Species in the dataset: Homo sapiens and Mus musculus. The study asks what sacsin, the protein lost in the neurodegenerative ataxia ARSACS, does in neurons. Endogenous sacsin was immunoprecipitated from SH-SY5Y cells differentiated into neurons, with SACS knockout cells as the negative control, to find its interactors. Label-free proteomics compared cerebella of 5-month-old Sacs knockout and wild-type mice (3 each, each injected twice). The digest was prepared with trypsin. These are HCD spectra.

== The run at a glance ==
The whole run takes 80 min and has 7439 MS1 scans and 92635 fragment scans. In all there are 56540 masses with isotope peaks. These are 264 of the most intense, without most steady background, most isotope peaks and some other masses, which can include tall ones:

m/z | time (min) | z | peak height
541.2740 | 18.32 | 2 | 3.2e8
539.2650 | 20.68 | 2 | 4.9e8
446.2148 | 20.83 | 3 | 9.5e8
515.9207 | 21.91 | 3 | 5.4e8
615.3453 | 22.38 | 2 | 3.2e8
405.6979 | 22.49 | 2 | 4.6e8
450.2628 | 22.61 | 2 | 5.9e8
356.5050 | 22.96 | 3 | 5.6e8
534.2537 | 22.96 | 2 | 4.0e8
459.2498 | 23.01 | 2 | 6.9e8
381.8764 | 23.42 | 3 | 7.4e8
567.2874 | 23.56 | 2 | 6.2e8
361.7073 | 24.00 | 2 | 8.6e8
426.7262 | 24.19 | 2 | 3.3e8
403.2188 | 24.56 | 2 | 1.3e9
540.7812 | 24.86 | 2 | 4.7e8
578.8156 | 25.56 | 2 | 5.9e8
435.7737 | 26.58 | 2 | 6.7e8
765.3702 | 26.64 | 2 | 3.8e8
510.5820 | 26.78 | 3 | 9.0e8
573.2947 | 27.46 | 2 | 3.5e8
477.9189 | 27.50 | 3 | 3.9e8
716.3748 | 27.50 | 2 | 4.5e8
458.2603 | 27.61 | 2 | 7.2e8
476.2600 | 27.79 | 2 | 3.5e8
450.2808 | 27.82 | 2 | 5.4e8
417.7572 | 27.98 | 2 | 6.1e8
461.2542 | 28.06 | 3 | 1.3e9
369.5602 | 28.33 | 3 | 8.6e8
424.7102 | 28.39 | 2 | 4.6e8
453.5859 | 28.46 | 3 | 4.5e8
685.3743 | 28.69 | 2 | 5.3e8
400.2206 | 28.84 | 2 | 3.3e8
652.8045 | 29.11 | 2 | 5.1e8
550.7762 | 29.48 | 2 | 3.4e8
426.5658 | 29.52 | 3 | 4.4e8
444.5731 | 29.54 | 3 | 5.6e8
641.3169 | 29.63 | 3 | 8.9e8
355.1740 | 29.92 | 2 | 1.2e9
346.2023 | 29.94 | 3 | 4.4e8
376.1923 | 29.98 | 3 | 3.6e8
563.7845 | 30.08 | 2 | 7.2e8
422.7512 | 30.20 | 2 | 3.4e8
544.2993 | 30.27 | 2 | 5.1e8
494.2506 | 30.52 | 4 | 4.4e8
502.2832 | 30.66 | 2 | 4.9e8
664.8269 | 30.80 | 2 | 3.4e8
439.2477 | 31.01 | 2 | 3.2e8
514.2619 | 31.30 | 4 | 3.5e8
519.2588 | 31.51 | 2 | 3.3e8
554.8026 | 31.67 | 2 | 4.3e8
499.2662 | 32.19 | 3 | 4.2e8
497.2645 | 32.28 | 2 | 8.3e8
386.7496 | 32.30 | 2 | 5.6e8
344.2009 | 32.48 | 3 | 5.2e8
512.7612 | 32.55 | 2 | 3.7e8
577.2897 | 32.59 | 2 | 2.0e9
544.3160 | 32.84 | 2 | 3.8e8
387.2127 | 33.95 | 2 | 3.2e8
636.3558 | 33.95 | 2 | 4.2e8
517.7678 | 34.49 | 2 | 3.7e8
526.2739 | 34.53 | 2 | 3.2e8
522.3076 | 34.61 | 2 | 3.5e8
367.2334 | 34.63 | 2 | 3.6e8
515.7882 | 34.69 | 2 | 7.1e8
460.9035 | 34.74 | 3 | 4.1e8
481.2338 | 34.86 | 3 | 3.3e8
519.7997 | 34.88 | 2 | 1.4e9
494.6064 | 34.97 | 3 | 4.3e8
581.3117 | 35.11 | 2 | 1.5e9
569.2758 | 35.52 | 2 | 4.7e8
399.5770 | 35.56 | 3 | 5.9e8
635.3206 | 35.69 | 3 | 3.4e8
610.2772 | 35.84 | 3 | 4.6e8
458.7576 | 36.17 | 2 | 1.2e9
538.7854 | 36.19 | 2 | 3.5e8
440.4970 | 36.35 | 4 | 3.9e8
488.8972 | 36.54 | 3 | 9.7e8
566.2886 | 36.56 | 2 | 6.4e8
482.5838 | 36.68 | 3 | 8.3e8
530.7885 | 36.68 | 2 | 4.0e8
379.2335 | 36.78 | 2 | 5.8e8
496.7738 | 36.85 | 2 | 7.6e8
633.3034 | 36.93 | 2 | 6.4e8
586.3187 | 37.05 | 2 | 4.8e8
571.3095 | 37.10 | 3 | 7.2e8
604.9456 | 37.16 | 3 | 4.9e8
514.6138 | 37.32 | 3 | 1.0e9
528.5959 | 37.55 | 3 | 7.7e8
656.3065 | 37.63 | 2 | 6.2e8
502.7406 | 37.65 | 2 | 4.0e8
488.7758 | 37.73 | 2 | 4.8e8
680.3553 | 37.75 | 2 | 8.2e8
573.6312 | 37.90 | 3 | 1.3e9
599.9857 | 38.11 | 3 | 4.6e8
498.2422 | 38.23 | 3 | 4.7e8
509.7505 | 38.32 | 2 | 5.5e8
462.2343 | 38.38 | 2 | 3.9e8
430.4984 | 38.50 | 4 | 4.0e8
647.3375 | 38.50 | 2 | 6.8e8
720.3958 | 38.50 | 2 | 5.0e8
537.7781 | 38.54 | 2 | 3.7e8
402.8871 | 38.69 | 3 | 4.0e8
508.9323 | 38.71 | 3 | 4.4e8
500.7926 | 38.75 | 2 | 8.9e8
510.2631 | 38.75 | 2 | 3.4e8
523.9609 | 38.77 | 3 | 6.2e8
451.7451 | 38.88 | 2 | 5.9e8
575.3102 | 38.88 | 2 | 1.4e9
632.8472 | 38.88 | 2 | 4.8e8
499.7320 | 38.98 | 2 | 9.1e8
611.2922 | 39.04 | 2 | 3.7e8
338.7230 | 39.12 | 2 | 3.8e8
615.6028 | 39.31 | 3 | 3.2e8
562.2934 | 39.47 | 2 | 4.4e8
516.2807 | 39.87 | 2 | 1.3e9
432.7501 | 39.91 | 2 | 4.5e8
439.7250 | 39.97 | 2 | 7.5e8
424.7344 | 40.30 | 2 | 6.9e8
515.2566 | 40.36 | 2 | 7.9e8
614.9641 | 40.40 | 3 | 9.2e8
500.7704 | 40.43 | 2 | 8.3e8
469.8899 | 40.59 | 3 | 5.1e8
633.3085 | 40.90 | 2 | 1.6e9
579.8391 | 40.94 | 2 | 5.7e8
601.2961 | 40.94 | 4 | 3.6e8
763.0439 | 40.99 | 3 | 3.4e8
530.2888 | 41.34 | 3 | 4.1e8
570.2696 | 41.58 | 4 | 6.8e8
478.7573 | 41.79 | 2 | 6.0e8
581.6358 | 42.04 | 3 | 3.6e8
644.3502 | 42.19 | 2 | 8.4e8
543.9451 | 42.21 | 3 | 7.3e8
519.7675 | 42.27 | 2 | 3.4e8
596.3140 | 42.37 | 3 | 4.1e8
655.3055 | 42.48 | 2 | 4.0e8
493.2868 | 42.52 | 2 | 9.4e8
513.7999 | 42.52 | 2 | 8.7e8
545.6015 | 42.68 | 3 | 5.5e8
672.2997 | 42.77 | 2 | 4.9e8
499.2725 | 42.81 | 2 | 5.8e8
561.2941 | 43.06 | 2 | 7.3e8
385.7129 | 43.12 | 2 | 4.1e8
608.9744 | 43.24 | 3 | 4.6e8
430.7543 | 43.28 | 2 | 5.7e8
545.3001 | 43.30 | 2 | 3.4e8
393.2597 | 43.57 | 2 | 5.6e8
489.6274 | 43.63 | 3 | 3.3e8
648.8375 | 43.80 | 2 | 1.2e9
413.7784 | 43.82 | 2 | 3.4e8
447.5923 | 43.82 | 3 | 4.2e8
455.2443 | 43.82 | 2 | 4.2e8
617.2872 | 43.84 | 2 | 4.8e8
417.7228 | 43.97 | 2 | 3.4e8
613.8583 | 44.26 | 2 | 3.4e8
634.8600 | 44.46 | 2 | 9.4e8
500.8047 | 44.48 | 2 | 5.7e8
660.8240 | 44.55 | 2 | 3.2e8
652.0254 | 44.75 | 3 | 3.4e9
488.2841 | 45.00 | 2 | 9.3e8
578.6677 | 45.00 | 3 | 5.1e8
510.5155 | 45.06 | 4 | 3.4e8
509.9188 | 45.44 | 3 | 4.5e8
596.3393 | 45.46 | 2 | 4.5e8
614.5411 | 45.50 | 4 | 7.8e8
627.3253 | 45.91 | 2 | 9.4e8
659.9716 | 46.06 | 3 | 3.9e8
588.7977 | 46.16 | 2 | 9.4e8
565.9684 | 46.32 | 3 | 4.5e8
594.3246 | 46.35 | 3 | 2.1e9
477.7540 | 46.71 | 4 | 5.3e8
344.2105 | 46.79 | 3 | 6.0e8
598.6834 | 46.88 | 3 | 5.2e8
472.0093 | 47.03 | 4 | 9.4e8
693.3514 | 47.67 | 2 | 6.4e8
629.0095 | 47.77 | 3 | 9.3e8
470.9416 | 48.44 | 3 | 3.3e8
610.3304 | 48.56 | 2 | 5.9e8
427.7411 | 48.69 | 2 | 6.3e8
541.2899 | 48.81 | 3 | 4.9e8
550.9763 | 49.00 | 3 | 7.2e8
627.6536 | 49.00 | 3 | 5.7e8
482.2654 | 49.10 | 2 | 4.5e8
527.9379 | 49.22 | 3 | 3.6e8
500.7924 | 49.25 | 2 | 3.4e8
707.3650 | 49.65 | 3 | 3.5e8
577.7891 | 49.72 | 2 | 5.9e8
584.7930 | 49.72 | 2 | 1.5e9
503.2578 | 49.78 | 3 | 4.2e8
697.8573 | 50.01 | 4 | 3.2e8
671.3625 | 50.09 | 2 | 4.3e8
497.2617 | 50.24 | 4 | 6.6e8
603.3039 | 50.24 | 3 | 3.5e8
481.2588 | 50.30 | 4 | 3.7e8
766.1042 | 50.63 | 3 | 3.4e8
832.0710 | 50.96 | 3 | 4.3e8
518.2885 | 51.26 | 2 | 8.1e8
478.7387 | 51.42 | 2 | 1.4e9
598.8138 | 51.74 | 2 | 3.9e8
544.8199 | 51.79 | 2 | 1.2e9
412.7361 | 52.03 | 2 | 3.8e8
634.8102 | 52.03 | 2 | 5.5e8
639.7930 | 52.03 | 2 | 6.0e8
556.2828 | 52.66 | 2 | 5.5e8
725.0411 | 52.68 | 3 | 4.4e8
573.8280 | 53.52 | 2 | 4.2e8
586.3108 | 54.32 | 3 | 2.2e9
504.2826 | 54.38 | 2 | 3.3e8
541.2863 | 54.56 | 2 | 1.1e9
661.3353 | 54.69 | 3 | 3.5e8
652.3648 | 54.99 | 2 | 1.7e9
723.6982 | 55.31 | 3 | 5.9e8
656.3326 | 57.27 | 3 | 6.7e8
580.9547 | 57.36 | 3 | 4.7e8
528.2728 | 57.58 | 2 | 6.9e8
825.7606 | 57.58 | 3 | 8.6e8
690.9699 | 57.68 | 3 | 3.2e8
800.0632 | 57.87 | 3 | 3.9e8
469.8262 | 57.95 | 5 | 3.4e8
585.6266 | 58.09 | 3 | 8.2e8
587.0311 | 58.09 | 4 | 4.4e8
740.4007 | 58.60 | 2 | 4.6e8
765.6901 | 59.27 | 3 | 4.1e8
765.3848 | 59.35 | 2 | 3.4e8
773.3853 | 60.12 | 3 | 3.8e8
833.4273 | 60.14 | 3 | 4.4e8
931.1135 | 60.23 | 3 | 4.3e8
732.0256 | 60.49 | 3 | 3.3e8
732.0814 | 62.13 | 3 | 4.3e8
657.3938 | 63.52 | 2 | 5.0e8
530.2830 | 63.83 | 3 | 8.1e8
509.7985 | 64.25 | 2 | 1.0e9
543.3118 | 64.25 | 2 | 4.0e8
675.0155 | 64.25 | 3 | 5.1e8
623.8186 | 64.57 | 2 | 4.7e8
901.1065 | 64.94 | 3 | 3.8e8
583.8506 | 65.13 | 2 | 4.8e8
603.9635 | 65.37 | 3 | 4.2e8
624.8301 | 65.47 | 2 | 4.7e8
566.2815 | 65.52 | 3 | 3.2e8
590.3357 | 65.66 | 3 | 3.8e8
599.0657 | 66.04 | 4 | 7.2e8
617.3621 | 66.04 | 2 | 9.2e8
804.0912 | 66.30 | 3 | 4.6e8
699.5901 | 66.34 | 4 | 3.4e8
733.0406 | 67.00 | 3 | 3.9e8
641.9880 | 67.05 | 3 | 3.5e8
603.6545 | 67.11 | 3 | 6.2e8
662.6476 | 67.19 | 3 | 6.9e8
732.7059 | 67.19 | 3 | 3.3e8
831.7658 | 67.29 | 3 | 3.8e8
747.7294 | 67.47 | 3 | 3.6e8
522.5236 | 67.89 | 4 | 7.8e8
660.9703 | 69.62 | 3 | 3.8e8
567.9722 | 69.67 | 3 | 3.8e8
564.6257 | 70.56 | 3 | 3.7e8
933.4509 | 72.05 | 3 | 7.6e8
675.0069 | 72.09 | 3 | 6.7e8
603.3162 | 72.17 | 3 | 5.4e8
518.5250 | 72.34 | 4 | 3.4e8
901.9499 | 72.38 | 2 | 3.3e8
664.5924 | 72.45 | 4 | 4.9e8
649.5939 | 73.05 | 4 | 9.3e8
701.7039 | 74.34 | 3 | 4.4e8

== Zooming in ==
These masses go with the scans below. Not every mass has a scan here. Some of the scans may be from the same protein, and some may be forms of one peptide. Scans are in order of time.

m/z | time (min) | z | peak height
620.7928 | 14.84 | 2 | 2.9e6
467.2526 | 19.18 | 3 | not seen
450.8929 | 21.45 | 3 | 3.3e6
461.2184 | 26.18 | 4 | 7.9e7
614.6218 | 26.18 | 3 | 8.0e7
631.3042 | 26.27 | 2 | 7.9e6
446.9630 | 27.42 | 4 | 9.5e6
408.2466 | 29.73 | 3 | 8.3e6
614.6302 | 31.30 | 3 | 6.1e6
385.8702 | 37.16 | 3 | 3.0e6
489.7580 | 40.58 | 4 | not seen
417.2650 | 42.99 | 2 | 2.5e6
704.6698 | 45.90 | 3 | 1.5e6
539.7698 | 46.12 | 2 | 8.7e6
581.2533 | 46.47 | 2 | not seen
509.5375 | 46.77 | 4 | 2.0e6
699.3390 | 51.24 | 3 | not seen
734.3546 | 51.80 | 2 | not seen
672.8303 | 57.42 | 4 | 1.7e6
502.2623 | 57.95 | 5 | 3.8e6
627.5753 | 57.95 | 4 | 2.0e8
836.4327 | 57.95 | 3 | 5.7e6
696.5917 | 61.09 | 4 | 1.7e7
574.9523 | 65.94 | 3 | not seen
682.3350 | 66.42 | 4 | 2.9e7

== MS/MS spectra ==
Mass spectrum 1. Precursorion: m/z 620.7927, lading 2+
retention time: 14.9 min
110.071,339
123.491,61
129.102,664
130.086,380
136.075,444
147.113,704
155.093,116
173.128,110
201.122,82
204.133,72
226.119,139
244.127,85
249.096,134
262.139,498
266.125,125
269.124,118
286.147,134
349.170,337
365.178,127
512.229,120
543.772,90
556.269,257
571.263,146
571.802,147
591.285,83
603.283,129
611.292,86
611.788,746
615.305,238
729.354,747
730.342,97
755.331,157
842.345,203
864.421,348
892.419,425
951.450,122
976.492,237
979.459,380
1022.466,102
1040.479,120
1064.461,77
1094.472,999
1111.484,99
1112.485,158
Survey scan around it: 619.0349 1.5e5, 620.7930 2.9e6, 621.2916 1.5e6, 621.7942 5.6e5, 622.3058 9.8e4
Matched peaks:
- y1 +K, 147.113
- y2 +D, 262.139
- y3 +S, 349.170
- y4 +Y, 512.229
- y6 +EN, 755.331
- y7 +S, 842.345
- y9^2 +RI, 556.269
- b2 +ER, 286.147
- b5 +ISE, 615.305
- b6 +N, 729.354
- b6^2, 365.178
- b7 +Y, 892.419
- b8 +S, 979.459
- b9 +D, 1094.472
- y1-18, 129.102
- y1-17, 130.086
- y2-18, 244.127
- b2-17, 269.124
- a7, 864.421
- a8, 951.450
- p-18^2, 611.788
- int(IS-28), 173.128
- int(IS), 201.122
- imm(Y), 136.075
Assignment: ERISENYSDK
Conf.: confident, 99%
From: Electrogenic sodium bicarbonate cotransporter 1 (Slc4a4, O88343)

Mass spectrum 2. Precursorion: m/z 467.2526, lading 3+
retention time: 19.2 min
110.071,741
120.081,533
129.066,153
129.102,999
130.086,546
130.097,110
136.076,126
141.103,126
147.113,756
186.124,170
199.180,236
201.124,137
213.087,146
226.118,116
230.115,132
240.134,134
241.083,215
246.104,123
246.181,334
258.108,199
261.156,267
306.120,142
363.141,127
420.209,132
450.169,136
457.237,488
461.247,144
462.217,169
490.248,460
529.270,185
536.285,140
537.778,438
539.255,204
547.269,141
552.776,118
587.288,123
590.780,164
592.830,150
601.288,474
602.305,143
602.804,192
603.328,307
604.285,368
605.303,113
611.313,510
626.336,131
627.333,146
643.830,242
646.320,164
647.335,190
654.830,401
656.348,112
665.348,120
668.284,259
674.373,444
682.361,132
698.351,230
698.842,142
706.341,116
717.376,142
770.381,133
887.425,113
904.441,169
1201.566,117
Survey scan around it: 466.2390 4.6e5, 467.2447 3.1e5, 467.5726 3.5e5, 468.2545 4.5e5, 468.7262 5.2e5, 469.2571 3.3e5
Matched peaks: none made
Assignment: unknown

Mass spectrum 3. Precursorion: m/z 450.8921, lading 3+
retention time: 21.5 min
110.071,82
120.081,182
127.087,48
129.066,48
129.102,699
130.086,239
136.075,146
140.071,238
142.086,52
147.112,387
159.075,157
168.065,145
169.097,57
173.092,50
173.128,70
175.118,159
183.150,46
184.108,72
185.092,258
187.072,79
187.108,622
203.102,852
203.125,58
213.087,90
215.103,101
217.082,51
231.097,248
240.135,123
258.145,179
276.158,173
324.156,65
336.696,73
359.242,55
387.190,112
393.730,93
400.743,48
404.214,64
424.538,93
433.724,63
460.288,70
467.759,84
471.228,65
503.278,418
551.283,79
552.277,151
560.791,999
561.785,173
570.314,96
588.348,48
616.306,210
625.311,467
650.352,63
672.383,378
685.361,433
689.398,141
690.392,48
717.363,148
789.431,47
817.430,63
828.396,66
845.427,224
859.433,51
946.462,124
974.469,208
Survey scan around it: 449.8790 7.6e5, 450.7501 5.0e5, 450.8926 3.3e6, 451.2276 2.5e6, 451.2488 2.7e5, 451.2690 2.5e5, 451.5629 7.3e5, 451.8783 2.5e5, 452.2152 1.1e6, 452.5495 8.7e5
Matched peaks:
- y1 +K, 147.112
- y2 +E, 276.158
- y3 +Q, 404.214
- y4 +F, 551.283
- y5 +V, 650.352
- y7^2 +QR, 467.759
- y8^2 +A, 503.278
- y9^2 +D, 560.791
- y10^2 +E, 625.311
- b2 +TE, 231.097
- y1-18, 129.102
- y1-17, 130.086
- y2-18, 258.145
- y3-17, 387.190
- y6-17, 789.431
- y9-17^2, 552.277
- y10-18^2, 616.306
- b2-18, 213.087
- a2, 203.102
- int(DA-28), 159.075
- int(DA), 187.072
- int(DAQR), 471.228
- imm(F), 120.081
Assignment: TEDAQRVFQEK
Conf.: confident, 99%
From: Protein XRP2 (Rp2, Q9EPK2)

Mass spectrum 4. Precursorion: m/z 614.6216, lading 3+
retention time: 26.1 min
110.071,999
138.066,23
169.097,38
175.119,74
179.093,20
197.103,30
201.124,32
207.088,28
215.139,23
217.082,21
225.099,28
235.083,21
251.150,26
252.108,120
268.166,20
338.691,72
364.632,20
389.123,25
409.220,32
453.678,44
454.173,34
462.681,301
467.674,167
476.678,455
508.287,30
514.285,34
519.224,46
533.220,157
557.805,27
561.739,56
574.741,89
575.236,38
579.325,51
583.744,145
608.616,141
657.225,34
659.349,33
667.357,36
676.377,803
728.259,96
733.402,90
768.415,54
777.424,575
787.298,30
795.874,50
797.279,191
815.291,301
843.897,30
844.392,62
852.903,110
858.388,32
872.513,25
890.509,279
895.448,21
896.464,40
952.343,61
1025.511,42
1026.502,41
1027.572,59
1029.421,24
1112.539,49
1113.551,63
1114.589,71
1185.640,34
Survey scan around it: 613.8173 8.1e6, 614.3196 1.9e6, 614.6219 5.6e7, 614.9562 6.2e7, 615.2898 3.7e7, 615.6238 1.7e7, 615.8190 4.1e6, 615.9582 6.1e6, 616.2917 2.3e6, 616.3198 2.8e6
Matched peaks:
- y1 +R, 175.119
- y3 +YA, 409.220
- y4 +V, 508.287
- y5 +A, 579.325
- y6 +P, 676.377
- y6^2, 338.691
- y7 +T, 777.424
- y8 +L, 890.509
- y9 +H, 1027.572
- y9^2, 514.285
- y10 +S, 1114.589
- y10^2, 557.805
- y11 +A, 1185.640
- y14^2 +NC[Carbamidomethyl]M, 795.874
- y15^2 +N, 852.903
- b2 +HN, 252.108
- b5 +NC[Carbamidomethyl]M, 657.225
- b6 +A, 728.259
- b6^2, 364.632
- b7 +S, 815.291
- b8 +H, 952.343
- b8^2, 476.678
- b9^2 +L, 533.220
- b10^2 +T, 583.744
- y6-17, 659.349
- y15-18^2, 843.897
- y15-17^2, 844.392
- b2-17, 235.083
- b7-18, 797.279
- b8-18^2, 467.674
- b10-18^2, 574.741
- b10-17^2, 575.236
- a7, 787.298
- p-18^3, 608.616
- int(PA), 169.097
- int(SH-28), 197.103
- int(SH-18), 207.088
- int(LT), 215.139
- int(SH), 225.099
- int(HL), 251.150
- int(PAV), 268.166
- int(NNC[Carbamidomethyl]), 389.123
- imm(H), 110.071
Assignment: HNNC[Carbamidomethyl]MASHLTPAVYAR
Conf.: confident, 99%
From: Creatine kinase U-type, mitochondrial (Ckmt1, P30275) (or a close relative)

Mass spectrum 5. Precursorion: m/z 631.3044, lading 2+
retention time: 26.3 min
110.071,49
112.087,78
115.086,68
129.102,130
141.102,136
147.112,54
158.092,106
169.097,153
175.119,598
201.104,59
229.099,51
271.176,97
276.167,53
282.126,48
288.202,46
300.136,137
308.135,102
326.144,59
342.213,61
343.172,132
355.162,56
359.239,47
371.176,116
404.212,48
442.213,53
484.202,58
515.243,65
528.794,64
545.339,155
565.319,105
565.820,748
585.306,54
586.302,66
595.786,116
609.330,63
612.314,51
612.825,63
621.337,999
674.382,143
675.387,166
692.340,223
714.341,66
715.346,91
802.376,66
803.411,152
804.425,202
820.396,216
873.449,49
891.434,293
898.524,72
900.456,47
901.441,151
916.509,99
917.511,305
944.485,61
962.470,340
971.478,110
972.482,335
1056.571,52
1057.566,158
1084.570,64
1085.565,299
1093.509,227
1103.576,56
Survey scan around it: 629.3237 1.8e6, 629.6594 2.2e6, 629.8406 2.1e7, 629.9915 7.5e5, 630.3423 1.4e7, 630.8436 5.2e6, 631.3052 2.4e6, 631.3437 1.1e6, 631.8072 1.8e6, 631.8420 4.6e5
Matched peaks:
- y1 +R, 175.119
- y2 +T, 276.167
- y6, 692.340
- y7 +Q, 820.396
- y8 +A, 891.434
- y9 +A, 962.470
- y10 +M, 1093.509
- y11^2 +P, 595.786
- b2 +AP, 169.097
- b3 +M, 300.136
- b4 +A, 371.176
- b5 +A, 442.213
- y1-17, 158.092
- b3-18, 282.126
- a2, 141.102
- imm(R-17), 112.087
Assignment: APMAAQGMVETR
Conf.: confident, 99%
From: Guanine nucleotide-binding protein subunit alpha-13 (Gna13, P27601)
Looks chimeric with: EGRLEESVALR, 2+, precursor 629.84. Ions: y2 288.202, b3 343.172, y3 359.239, y5 545.339, y6 674.382, b6 714.341, y8 916.509, b9 971.478

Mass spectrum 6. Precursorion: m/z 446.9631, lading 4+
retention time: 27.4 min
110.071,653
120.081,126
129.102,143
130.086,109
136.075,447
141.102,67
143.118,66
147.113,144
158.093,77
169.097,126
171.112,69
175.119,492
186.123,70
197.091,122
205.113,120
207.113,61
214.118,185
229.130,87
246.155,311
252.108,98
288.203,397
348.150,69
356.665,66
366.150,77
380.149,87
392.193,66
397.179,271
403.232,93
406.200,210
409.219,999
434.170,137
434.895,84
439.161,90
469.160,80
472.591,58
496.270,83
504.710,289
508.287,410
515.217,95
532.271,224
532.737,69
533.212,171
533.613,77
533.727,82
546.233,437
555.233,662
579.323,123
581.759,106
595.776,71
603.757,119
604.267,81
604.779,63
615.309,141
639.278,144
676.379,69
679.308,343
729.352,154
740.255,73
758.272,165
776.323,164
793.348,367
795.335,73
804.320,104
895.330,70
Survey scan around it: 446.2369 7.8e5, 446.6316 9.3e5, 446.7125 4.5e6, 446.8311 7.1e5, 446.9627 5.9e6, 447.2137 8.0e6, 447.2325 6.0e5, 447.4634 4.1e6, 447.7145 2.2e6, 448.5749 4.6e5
Compared with scan 4, the neutral mass is about 57.02 Da lighter. The peaks in common include that scan's b2, y1, y3, y4, y5 and y6. Moved by the same mass, divided by the ion's charge: scan 4's b7 to 758.272, b8 to 895.330, b9^2 to 504.710, b10^2 to 555.233.
Matched peaks:
- y1 +R, 175.119
- y2 +A, 246.155
- y3 +Y, 409.219
- y3^2, 205.113
- y4 +V, 508.287
- y5 +A, 579.323
- y6 +P, 676.379
- b2 +HN, 252.108
- b3 +N, 366.150
- b4 +C, 469.160
- b7 +MAS, 758.272
- b8 +H, 895.330
- b9^2 +L, 504.710
- b10^2 +T, 555.233
- b11^2 +P, 603.757
- b12^2 +A, 639.278
- y1-17, 158.093
- y2-17, 229.130
- y3-17, 392.193
- b7-18, 740.255
- b8-18^2, 439.161
- b10-18^2, 546.233
- int(PA-28), 141.102
- int(AV-28), 143.118
- int(PA), 169.097
- int(AV), 171.112
- imm(H), 110.071
- imm(Y), 136.075
Assignment: HNNCMASHLTPAVYAR
Conf.: confident, 99%
From: Creatine kinase U-type, mitochondrial (Ckmt1, P30275) (or a close relative)

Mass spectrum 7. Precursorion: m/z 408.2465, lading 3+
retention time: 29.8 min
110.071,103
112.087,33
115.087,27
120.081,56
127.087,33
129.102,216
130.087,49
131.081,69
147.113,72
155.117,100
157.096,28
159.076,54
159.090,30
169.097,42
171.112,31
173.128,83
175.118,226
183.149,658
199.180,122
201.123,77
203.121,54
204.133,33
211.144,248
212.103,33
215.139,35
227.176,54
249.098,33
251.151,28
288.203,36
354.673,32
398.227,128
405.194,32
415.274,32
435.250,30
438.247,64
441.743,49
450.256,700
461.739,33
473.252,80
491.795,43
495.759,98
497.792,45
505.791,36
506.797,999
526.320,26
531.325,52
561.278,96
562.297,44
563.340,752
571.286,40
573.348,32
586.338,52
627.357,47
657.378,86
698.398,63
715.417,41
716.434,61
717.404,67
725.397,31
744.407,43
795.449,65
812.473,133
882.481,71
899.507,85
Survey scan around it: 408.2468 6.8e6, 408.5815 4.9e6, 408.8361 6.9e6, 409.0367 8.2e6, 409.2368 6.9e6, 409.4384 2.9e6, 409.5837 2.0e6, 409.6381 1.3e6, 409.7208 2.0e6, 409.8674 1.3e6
Matched peaks:
- y1 +R, 175.118
- y2 +I, 288.203
- y4 +ER, 573.348
- y6 +AA, 715.417
- y7 +P, 812.473
- y8 +S, 899.507
- y8^2, 450.256
- y9^2 +I, 506.797
- y10^2 +L, 563.340
- b2 +PL, 211.144
- y5-17, 627.357
- y6-17, 698.398
- y7-17, 795.449
- y7-17^2, 398.227
- y8-17, 882.481
- y8-17^2, 441.743
- y9-18^2, 497.792
- a2, 183.149
- int(PA), 169.097
- int(IS-28), 173.128
- int(LI-28), 199.180
- int(IS), 201.123
- int(LI), 227.176
- imm(R-17), 112.087
Assignment: PLISPAAERIR
Conf.: confident, 99%
From: Electrogenic sodium bicarbonate cotransporter 1 (Slc4a4, O88343)

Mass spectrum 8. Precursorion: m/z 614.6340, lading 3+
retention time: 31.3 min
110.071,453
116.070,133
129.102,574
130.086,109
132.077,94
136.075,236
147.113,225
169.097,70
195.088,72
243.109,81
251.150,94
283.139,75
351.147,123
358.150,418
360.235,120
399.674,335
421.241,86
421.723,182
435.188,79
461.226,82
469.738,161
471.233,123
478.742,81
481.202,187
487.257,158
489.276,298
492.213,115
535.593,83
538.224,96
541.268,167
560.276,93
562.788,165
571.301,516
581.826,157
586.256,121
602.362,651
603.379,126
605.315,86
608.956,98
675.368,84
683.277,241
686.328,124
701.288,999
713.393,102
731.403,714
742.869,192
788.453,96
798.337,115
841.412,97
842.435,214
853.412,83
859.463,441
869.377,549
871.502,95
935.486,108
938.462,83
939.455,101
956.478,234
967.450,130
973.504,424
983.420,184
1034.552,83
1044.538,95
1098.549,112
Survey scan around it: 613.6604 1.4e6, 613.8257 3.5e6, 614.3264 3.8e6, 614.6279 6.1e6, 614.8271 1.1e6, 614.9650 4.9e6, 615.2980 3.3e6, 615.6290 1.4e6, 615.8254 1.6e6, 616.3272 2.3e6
Matched peaks:
- y1 +K, 147.113
- y3 +RG, 360.235
- y5 +EL, 602.362
- y6 +E, 731.403
- y1-18, 129.102
- y1-17, 130.086
- y6-18, 713.393
- y13-17^2, 742.869
- b6-18, 538.224
- p-17^3, 608.956
Assignment: [Gln->pyro-Glu]-QAASSQEPSELEELRGK
Conf.: probable, 90%
From: Nuclear mitotic apparatus protein 1 (Numa1, E9Q7G0)

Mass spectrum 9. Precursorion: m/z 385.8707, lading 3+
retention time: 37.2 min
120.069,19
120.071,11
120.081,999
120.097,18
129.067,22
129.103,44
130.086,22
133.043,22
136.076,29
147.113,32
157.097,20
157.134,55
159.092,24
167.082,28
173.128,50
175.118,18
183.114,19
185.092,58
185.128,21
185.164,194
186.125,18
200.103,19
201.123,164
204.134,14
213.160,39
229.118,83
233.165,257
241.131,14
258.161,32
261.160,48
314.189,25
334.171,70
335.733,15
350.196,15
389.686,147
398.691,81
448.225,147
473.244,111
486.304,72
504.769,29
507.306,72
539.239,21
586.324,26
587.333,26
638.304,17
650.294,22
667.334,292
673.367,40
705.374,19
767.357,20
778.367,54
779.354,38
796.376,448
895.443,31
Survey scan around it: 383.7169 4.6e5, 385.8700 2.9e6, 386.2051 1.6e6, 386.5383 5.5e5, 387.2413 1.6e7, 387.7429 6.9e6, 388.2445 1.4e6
Matched peaks:
- y1 +K, 147.113
- y2 +G, 204.134
- y4 +FR, 507.306
- y5 +C[Carbamidomethyl], 667.334
- y5^2, 334.171
- y6^2 +E, 398.691
- y7 +V, 895.443
- y7^2, 448.225
- y8^2 +L, 504.769
- b2 +FL, 261.160
- b6, 796.376
- y1-18, 129.103
- y1-17, 130.086
- y2-18, 186.125
- y6-17, 779.354
- y6-18^2, 389.686
- b6-18, 778.367
- a2, 233.165
- int(LV-28), 185.164
- int(VE-28), 201.123
- int(LV), 213.160
- int(VE), 229.118
- imm(F), 120.081
- imm(C(cam)), 133.043
Assignment: FLVEC[Carbamidomethyl]FRGK
Conf.: confident, 99%
From: Guanine nucleotide-binding protein subunit alpha-13 (Gna13, P27601)

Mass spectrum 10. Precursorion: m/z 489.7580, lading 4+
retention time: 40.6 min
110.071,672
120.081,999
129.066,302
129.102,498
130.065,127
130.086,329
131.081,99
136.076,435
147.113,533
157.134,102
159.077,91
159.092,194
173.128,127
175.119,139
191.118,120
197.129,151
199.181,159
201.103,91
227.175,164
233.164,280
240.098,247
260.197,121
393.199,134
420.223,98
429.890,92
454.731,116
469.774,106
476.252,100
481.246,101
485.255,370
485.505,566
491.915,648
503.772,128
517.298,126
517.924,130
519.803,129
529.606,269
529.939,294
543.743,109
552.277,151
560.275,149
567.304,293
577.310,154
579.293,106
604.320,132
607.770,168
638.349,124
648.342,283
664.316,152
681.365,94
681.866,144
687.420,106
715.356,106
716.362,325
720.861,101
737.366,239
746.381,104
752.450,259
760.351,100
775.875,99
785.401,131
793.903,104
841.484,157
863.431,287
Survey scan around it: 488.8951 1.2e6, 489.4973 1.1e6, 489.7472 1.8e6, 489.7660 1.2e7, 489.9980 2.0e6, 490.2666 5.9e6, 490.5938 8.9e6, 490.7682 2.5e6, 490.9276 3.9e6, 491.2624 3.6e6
Matched peaks:
- y1 +K, 147.113
- y2 +L, 260.197
- y4 +EQ, 517.298
- y5 +M, 648.342
- y6 +H, 785.401
- y6^2, 393.199
- y10^3, 429.890
- y12^2 +AD, 737.366
- y12^3, 491.915
- y13^2 +L, 793.903
- y13^3, 529.606
- y14^3 +L, 567.304
- y1-18, 129.102
- y1-17, 130.086
- b2-17, 240.098
- b9-18^2, 503.772
- b10-18^2, 577.310
- b13-18^2, 775.875
- p-18^4, 485.255
- p-17^4, 485.505
- int(LL-28), 199.181
- int(LL), 227.175
- imm(H), 110.071
- imm(F), 120.081
- y13^3+i, 529.939
Assignment: QQLLADRQAFHMEQLK
Conf.: confident, 99%
From: SWI/SNF complex subunit SMARCC2 (Smarcc2, Q6PDG5)

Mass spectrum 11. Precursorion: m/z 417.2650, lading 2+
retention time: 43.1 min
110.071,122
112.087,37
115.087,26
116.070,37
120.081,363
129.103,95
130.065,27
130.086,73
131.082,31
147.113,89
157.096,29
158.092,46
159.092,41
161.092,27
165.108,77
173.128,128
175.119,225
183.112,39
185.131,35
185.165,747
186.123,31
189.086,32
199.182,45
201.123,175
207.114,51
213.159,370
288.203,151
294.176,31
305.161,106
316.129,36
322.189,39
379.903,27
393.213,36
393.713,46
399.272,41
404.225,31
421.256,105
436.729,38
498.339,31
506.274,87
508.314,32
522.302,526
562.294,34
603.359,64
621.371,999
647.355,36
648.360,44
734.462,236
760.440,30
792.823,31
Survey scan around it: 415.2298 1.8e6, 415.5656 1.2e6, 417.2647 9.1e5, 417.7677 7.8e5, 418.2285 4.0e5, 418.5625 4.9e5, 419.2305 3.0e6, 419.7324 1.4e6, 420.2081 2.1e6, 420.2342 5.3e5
Matched peaks:
- y1 +R, 175.119
- y2 +F, 322.189
- y3 +V, 421.256
- y4 +T, 522.302
- y5 +V, 621.371
- y6 +L, 734.462
- b2 +VL, 213.159
- y1-17, 158.092
- y2-17, 305.161
- y3-17, 404.225
- y5-18, 603.359
- a2, 185.165
- int(VT-28), 173.128
- int(VT-18), 183.112
- int(VT), 201.123
- imm(R-17), 112.087
- imm(F), 120.081
Assignment: VLVTVFR
Conf.: confident, 98%
From: Elongator complex protein 1 (Elp1, Q7TT37)

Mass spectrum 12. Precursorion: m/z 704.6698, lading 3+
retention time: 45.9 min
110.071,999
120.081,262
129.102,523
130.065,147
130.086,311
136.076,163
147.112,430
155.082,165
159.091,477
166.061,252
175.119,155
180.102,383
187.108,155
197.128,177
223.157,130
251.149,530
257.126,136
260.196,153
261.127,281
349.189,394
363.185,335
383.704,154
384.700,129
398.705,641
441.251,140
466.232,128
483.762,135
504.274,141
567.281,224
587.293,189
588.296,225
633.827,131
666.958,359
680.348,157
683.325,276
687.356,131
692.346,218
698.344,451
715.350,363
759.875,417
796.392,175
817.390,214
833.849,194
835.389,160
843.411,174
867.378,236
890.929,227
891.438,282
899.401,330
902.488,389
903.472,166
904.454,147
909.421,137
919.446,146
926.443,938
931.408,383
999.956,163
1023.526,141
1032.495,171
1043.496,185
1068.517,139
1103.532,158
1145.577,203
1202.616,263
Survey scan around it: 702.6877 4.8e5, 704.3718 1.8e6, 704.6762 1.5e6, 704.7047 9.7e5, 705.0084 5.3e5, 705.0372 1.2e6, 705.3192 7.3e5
Against scan 5, the neutral mass is about 850.39 Da heavier. Recurring here: that scan's y1, y6 and y8.
Matched peaks:
- y1 +R, 175.119
- y4 +VET, 504.274
- y6 +GM, 692.346
- y8 +AQ, 891.438
- y14^2, 759.875
- y15^2 +D, 817.390
- y16^2 +F, 890.929
- y17^2 +A, 926.443
- y18^2 +M[Oxidation], 999.956
- b2 +LM[Oxidation], 261.127
- b2-64, 197.128
- imm(F), 120.081
Assignment: LM[Oxidation]AFDTRAPMAAQGMVETR
Conf.: confident, 99%
From: Guanine nucleotide-binding protein subunit alpha-13 (Gna13, P27601)

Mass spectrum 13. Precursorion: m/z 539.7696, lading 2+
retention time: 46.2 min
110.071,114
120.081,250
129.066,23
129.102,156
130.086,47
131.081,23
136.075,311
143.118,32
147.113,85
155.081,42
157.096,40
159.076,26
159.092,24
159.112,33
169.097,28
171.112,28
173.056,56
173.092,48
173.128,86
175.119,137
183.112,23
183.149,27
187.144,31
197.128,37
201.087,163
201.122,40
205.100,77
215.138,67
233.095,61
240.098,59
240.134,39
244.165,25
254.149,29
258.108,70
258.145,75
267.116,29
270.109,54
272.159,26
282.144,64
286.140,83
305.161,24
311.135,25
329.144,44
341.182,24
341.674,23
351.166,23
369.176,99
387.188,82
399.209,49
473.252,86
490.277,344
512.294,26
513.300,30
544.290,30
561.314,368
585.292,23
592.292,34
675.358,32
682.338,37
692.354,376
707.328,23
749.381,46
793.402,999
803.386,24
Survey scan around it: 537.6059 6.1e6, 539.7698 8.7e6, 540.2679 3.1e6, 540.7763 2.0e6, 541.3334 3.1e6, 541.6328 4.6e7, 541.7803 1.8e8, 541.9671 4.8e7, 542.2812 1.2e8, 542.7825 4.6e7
Matched peaks:
- y1 +R, 175.119
- y4 +PAF, 490.277
- y5 +A, 561.314
- y6 +M, 692.354
- y7 +T, 793.402
- b2 +DG, 173.056
- b3 +I, 286.140
- b4 +T, 387.188
- y2-17, 305.161
- y4-17, 473.252
- y5-17, 544.290
- b4-18, 369.176
- a3, 258.145
- int(GI-28), 143.118
- int(AP), 169.097
- int(GI), 171.112
- int(IT-28), 187.144
- int(IT-18), 197.128
- int(TM-28), 205.100
- int(IT), 215.138
- int(TM), 233.095
- int(APA), 240.134
- int(GIT-18), 254.149
- int(GIT), 272.159
- imm(F), 120.081
Assignment: DGITMAPAFR
Conf.: confident, 99%
From: Fibronectin type III and SPRY domain-containing protein 1 (Fsd1, Q7TPM6)

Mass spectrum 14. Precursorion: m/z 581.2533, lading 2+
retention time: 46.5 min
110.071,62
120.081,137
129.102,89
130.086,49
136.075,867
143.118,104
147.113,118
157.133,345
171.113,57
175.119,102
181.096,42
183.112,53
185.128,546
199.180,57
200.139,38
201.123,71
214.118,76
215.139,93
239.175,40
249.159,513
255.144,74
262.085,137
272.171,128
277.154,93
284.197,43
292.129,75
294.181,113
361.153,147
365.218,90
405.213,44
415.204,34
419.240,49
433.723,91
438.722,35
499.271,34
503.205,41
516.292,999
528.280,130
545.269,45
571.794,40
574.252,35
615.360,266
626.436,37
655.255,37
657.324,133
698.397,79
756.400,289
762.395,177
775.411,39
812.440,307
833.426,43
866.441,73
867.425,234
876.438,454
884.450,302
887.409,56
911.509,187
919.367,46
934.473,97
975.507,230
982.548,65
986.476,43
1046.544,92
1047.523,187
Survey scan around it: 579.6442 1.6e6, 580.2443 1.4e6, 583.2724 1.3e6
Matched peaks:
- y1 +K, 147.113
- y5, 655.255
- y7 +YT, 919.367
- y1-18, 129.102
- y1-17, 130.086
- a2, 215.139
- imm(Y), 136.075
Assignment: ELYTMMMDK
Conf.: probable, 90%
From: Ubiquitin carboxyl-terminal hydrolase 8 (Usp8, Q80U87)

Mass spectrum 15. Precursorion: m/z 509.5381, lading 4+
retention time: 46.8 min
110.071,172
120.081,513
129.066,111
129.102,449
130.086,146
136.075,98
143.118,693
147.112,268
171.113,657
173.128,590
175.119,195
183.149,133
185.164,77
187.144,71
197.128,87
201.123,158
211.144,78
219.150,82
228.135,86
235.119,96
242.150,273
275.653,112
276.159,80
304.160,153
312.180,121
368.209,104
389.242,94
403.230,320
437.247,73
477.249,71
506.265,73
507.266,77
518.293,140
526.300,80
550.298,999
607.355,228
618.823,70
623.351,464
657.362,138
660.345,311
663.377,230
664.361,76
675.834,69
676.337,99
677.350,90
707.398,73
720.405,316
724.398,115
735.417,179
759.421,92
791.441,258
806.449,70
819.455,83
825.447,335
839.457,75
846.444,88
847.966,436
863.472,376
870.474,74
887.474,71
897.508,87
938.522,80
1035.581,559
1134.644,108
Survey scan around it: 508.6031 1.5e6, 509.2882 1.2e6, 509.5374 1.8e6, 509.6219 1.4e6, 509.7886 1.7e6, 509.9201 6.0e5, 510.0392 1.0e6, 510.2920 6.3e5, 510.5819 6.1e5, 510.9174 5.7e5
Matched peaks:
- y1 +K, 147.112
- y2 +E, 276.159
- y3 +L, 389.242
- y4 +H, 526.300
- y5 +P, 623.351
- y5^2, 312.180
- y6 +T, 724.398
- y7 +T, 825.447
- y8 +L, 938.522
- y9 +P, 1035.581
- y9^2, 518.293
- y10 +V, 1134.644
- y15^2, 819.455
- y16^2 +G, 847.966
- y17^2 +V, 897.508
- b2 +LG, 171.113
- b3 +A, 242.150
- y1-18, 129.102
- y1-17, 130.086
- y16-17^2, 839.457
- b6-18, 437.247
- a2, 143.118
- int(GA), 129.066
- int(PL-28), 183.149
- int(VP), 197.128
- int(PL), 211.144
- int(GAV), 228.135
- int(PH), 235.119
- int(PHLE), 477.249
- imm(H), 110.071
- imm(F), 120.081
Assignment: LGAVGGNGFKVPLTTPHLEK
Conf.: confident, 99%
From: Elongator complex protein 1 (Elp1, Q7TT37)
Looks chimeric with: SIVHAVQAGIFVER, 3+, precursor 509.29. Ions: y1 175.119, b2 201.123, y2 304.160, y3 403.230, y4 550.298, b6 607.355, y6 720.405, b7 735.417, y7 791.441, b8 806.449, b9 863.472

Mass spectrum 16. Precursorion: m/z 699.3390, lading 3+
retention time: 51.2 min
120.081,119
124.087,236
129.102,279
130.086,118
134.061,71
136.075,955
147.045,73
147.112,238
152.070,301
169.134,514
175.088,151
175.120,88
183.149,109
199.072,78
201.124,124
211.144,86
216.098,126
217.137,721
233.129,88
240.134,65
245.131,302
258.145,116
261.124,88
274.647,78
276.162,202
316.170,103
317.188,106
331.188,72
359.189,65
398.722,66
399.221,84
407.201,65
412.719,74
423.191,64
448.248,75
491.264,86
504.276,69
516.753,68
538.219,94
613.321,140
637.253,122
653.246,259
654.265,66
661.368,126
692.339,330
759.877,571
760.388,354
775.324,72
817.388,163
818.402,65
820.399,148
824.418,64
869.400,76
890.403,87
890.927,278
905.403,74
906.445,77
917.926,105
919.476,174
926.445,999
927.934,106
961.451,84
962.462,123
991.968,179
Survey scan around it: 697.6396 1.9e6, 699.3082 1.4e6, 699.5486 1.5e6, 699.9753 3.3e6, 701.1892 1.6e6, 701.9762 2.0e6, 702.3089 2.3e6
Relative to scan 12, this peptide measures about 15.99 Da lighter. Recurring here: that scan's y1, y4, y6, y14^2, y15^2, y16^2 and y17^2. Shifted by that mass, divided by the ion's charge: scan 12's b2 to 245.131, y18^2 to 991.968.
Matched peaks:
- y1 +R, 175.120
- y2 +T, 276.162
- y4 +VE, 504.276
- y6 +GM, 692.339
- y7 +Q, 820.399
- y9 +AA, 962.462
- y14^2, 759.877
- y15^2 +D, 817.388
- y16^2 +F, 890.927
- y17^2 +A, 926.445
- y18^2 +M, 991.968
- b2 +LM, 245.131
- b3 +A, 316.170
- b8, 906.445
- b18^2, 961.451
- y17-17^2, 917.926
- a2, 217.137
- imm(F), 120.081
Assignment: LMAFDTRAPMAAQGMVETR
Conf.: confident, 99%
From: Guanine nucleotide-binding protein subunit alpha-13 (Gna13, P27601)

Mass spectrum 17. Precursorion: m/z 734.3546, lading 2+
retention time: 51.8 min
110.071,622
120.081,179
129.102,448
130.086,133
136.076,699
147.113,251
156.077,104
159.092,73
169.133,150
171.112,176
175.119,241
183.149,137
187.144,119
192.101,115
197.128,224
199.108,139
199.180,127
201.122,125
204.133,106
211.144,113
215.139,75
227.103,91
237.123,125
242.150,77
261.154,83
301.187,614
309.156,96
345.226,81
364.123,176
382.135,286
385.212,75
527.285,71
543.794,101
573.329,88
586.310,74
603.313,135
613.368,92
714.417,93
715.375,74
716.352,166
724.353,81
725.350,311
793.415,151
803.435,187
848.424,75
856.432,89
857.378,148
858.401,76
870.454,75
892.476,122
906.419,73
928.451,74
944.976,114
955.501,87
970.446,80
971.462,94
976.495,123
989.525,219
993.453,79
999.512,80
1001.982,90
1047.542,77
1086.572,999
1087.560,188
Matched peaks:
- y1 +R, 175.119
- y3 +GI, 345.226
- y5 +VE, 573.329
- y7 +MV, 803.435
- y8 +W, 989.525
- y9 +P, 1086.572
- y9^2, 543.794
- b3 +EDH, 382.135
- y10-18^2, 603.313
- b3-18, 364.123
- p-18^2, 725.350
- imm(H), 110.071
- imm(W), 159.092
Assignment: EDHPWMVVEGIR
Conf.: confident, 99%
From: Fibronectin type III and SPRY domain-containing protein 1 (Fsd1, Q7TPM6)

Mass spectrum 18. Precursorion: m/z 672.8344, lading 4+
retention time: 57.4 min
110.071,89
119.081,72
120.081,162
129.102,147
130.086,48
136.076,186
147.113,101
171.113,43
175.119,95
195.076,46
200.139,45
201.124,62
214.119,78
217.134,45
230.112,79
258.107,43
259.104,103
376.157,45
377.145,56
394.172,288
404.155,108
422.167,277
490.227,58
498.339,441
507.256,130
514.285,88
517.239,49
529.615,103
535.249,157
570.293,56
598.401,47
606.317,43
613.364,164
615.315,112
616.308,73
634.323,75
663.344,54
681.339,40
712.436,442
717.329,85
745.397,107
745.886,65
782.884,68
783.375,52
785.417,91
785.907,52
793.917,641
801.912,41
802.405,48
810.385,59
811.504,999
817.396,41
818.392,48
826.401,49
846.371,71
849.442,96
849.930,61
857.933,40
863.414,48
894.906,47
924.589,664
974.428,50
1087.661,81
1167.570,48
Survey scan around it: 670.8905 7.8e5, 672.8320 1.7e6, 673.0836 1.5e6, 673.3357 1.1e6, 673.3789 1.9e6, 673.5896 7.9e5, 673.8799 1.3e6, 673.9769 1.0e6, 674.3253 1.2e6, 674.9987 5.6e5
Matched peaks:
- y1 +R, 175.119
- y6, 785.417
- y8^2 +NK, 514.285
- y10^2 +SD, 615.315
- y12^2 +FL, 745.397
- y13^2 +P, 793.917
- y13^3, 529.615
- b5, 570.293
- b6 +M[Oxidation], 717.329
- b7 +E, 846.371
- b8 +Q, 974.428
- y10-18^2, 606.317
- y11-17^2, 663.344
- y14-17^2, 849.442
- imm(F), 120.081
Assignment: IPMDIM[Oxidation]EQQPFLSDNKPLDRER
Conf.: likely, 75%
Other contenders: IPM[Oxidation]DIMEQQPFLSDNKPLDRER [unlikely, 15%]
The doubt is over which residue is modified.
From: Electrogenic sodium bicarbonate cotransporter 1 (Slc4a4, O88343)
Looks chimeric with: SGGGYIVVDPILR, 2+, precursor 673.38. Ions: b4 259.104, b5 422.167, y4 498.339, b6 535.249, y5 613.364, y6 712.436, y7 811.504, y8 924.589

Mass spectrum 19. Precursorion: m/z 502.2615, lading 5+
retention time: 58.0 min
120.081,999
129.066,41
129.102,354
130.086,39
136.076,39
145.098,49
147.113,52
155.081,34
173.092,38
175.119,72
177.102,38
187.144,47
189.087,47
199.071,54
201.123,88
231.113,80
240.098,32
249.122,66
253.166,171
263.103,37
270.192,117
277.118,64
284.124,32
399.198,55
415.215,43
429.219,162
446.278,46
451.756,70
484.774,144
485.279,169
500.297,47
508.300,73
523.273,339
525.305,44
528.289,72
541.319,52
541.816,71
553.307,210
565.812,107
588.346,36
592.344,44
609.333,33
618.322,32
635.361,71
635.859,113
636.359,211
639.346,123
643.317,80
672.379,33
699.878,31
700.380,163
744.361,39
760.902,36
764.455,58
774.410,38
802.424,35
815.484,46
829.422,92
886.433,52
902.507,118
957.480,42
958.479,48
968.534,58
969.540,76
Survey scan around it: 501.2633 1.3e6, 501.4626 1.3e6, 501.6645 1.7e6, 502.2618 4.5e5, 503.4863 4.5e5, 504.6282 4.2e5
Matched peaks:
- y1 +K, 147.113
- y5, 588.346
- y7 +NL, 815.484
- y8 +S, 902.507
- y8^2, 451.756
- y9^2 +I, 508.300
- y10^2 +D, 565.812
- y11^2 +F, 639.346
- y14^2 +GSV, 760.902
- b5, 429.219
- b6 +V, 528.289
- b7 +D, 643.317
- b8 +T, 744.361
- b10 +AA, 886.433
- y1-18, 129.102
- y1-17, 130.086
- y15-18^2, 802.424
- b9-18^2, 399.198
- a6, 500.297
- imm(F), 120.081
Assignment: RGTGGVDTAATGSVFDISNLDRLGK
Conf.: confident, 99%
From: Creatine kinase U-type, mitochondrial (Ckmt1, P30275)

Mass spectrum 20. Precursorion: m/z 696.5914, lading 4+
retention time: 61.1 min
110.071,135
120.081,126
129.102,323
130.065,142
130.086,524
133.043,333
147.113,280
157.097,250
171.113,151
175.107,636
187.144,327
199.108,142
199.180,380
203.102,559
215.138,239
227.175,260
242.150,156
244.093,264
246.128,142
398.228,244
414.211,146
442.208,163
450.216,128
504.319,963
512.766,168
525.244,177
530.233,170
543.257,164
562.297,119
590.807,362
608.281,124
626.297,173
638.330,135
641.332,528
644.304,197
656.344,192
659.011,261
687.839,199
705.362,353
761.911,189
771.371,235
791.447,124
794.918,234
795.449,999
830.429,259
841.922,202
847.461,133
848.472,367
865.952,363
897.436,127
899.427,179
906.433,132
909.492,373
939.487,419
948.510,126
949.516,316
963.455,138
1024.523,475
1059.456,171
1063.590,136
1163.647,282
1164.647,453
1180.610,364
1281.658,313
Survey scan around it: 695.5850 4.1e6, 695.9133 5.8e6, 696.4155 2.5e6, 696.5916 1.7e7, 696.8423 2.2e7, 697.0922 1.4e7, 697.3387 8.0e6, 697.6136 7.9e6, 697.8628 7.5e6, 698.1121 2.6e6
Matched peaks:
- y1 +K, 147.113
- y4 +PFI, 504.319
- y7 +PGH, 795.449
- y7^2, 398.228
- y8 +N, 909.492
- y9 +D, 1024.523
- y9^2, 512.766
- y10^2 +V, 562.297
- y11 +G, 1180.610
- y11^2, 590.807
- y12 +T, 1281.658
- y12^2, 641.332
- y13^2 +Q, 705.362
- y14^2 +I, 761.911
- y15^2 +C[Carbamidomethyl], 841.922
- y17^2 +DQ, 963.455
- b2 +TT, 203.102
- b6, 644.304
- y1-18, 129.102
- y1-17, 130.086
- y16-17^2, 897.436
- b6-18, 626.297
- a2, 175.107
- int(GV), 157.097
- int(TP-28), 171.113
- int(TL-28), 187.144
- int(TP), 199.108
- int(TL), 215.138
- int(IQ), 242.150
- int(DQ), 244.093
- int(PTGW), 442.208
- int(PTGWT), 543.257
- int(PTGWTL), 656.344
- imm(H), 110.071
- imm(F), 120.081
- imm(C(cam)), 133.043
Assignment: TTPTGWTLDQC[Carbamidomethyl]IQTGVDNPGHPFIK
Conf.: confident, 99%
From: Creatine kinase U-type, mitochondrial (Ckmt1, P30275) (or a close relative)

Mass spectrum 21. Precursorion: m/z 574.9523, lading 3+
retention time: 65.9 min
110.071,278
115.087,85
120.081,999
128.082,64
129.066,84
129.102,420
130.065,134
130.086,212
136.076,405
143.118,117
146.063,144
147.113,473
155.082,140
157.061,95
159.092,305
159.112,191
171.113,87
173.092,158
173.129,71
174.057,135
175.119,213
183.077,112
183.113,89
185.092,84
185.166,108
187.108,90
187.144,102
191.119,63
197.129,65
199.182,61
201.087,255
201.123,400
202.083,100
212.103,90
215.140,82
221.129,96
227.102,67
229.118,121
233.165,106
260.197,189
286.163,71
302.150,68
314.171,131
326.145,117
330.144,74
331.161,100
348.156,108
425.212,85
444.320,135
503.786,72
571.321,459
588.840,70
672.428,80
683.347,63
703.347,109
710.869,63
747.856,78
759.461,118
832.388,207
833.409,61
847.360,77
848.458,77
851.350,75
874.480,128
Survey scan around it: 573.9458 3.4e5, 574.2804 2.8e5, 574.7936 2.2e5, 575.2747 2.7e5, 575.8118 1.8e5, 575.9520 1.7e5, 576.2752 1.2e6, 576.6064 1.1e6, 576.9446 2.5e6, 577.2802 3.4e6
Matched peaks:
- y1 +K, 147.113
- y2 +L, 260.197
- y9^2, 503.786
- y11^2 +AV, 588.840
- y13^2 +DE, 710.869
- b1 +[Acetyl]-M, 174.057
- y1-18, 129.102
- y1-17, 130.086
- a1, 146.063
- imm(F), 120.081
Assignment: [Acetyl]-MEDEAVLDRGASFLK
Conf.: probable, 90%
From: Electrogenic sodium bicarbonate cotransporter 1 (Slc4a4, O88343)
Looks chimeric with: EAFLNTEDKGDSLDSVEALIK, 4+, precursor 574.29. Ions: b2 201.087, b3 348.156, y4 444.320, y6 672.428, y7 759.461, y8 874.480

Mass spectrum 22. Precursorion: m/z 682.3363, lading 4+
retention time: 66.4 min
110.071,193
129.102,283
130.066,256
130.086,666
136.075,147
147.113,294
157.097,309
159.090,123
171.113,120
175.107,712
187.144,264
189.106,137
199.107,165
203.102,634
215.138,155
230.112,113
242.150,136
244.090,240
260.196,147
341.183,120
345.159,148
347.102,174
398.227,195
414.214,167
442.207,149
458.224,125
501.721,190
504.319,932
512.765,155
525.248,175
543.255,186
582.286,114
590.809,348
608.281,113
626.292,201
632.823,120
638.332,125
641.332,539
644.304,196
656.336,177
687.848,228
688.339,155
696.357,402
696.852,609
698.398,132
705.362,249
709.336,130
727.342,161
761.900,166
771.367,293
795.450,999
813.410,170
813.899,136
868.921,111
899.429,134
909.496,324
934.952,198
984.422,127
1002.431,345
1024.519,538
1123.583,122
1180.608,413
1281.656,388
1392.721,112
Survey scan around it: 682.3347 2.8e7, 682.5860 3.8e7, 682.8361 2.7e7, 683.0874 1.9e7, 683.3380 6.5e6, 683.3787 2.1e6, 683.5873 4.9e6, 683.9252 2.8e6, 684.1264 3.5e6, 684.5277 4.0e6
Relative to scan 20, this peptide measures about 57.02 Da lighter. Shared peaks include scan 20's y9, y9^2, y11, y11^2, y12, y12^2, y13^2 and y14^2. Moved by the same mass, divided by the ion's charge: scan 20's y15^2 to 813.410, y17^2 to 934.952.
Matched peaks:
- y1 +K, 147.113
- y2 +I, 260.196
- y4 +PF, 504.319
- y6 +GH, 698.398
- y7 +P, 795.450
- y7^2, 398.227
- y8 +N, 909.496
- y9 +D, 1024.519
- y9^2, 512.765
- y10 +V, 1123.583
- y11 +G, 1180.608
- y11^2, 590.809
- y12 +T, 1281.656
- y12^2, 641.332
- y13^2 +Q, 705.362
- y14^2 +I, 761.900
- y15^2 +C, 813.410
- y17^2 +DQ, 934.952
- b2 +TT, 203.102
- b5 +PTG, 458.224
- b6 +W, 644.304
- y1-18, 129.102
- y1-17, 130.086
- y12-17^2, 632.823
- y13-18^2, 696.357
- y13-17^2, 696.852
- y16-17^2, 868.921
- b6-18, 626.292
- b7-18, 727.342
- a2, 175.107
- int(GV), 157.097
- int(TP-28), 171.113
- int(TL-28), 187.144
- int(TP), 199.107
- int(TL), 215.138
- int(QT), 230.112
- int(IQ), 242.150
- int(QCI), 345.159
- int(DQC), 347.102
- int(PTGW), 442.207
- int(PTGWT), 543.255
- int(PTGWTL), 656.336
- imm(H), 110.071
- imm(W), 159.090
Assignment: TTPTGWTLDQCIQTGVDNPGHPFIK
Conf.: confident, 99%
From: Creatine kinase U-type, mitochondrial (Ckmt1, P30275) (or a close relative)

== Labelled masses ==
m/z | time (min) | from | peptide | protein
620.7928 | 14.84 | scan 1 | ERISENYSDK | Slc4a4
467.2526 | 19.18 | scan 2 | not assigned | -
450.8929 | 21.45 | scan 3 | TEDAQRVFQEK | Rp2
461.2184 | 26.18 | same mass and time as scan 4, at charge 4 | HNNC[Carbamidomethyl]MASHLTPAVYAR | Ckmt1 (or a close relative)
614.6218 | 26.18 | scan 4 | HNNC[Carbamidomethyl]MASHLTPAVYAR | Ckmt1 (or a close relative)
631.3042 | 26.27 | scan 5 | APMAAQGMVETR | Gna13
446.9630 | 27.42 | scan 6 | HNNCMASHLTPAVYAR | Ckmt1 (or a close relative)
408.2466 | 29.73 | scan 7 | PLISPAAERIR | Slc4a4
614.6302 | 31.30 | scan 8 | [Gln->pyro-Glu]-QAASSQEPSELEELRGK | Numa1
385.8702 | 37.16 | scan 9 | FLVEC[Carbamidomethyl]FRGK | Gna13
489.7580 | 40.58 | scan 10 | QQLLADRQAFHMEQLK | Smarcc2
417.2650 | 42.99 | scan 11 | VLVTVFR | Elp1
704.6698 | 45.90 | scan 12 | LM[Oxidation]AFDTRAPMAAQGMVETR | Gna13
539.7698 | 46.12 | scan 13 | DGITMAPAFR | Fsd1
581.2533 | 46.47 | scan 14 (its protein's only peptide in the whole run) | ELYTMMMDK | Usp8 (rests on one peptide)
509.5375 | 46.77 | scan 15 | LGAVGGNGFKVPLTTPHLEK | Elp1
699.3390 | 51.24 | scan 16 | LMAFDTRAPMAAQGMVETR | Gna13
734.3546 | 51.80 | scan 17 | EDHPWMVVEGIR | Fsd1
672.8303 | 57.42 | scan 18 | IPMDIM[Oxidation]EQQPFLSDNKPLDRER (site uncertain) | Slc4a4
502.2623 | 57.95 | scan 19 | RGTGGVDTAATGSVFDISNLDRLGK | Ckmt1
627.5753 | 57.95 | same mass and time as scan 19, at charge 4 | RGTGGVDTAATGSVFDISNLDRLGK | Ckmt1
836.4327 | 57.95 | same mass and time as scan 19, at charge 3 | RGTGGVDTAATGSVFDISNLDRLGK | Ckmt1
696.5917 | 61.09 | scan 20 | TTPTGWTLDQC[Carbamidomethyl]IQTGVDNPGHPFIK | Ckmt1 (or a close relative)
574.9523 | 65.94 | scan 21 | [Acetyl]-MEDEAVLDRGASFLK | Slc4a4
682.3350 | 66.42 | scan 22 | TTPTGWTLDQCIQTGVDNPGHPFIK | Ckmt1 (or a close relative)

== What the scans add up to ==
- Scans 1, 7, 18 and 21: 4 peptides of Electrogenic sodium bicarbonate cotransporter 1 (Slc4a4, O88343). These scans cover residues 1-15, 58-67, 83-93 and 1047-1068 of its 1079 residues.
- Scans 4, 6, 19, 20 and 22: 3 peptides of Creatine kinase U-type, mitochondrial (Ckmt1, P30275). These scans cover residues 60-75, 80-104 and 354-378 of its 418 residues. 2 of the peptides could also come from a close relative.
- Scans 5, 9, 12 and 16: 3 peptides of Guanine nucleotide-binding protein subunit alpha-13 (Gna13, P27601). These scans cover residues 122-140 and 325-333 of its 377 residues.
- Scans 11 and 15: 2 peptides of Elongator complex protein 1 (Elp1, Q7TT37). These scans cover residues 399-405 and 463-482 of its 1333 residues.
- Scans 13 and 17: 2 peptides of Fibronectin type III and SPRY domain-containing protein 1 (Fsd1, Q7TPM6). These scans cover residues 122-131 and 215-226 of its 496 residues.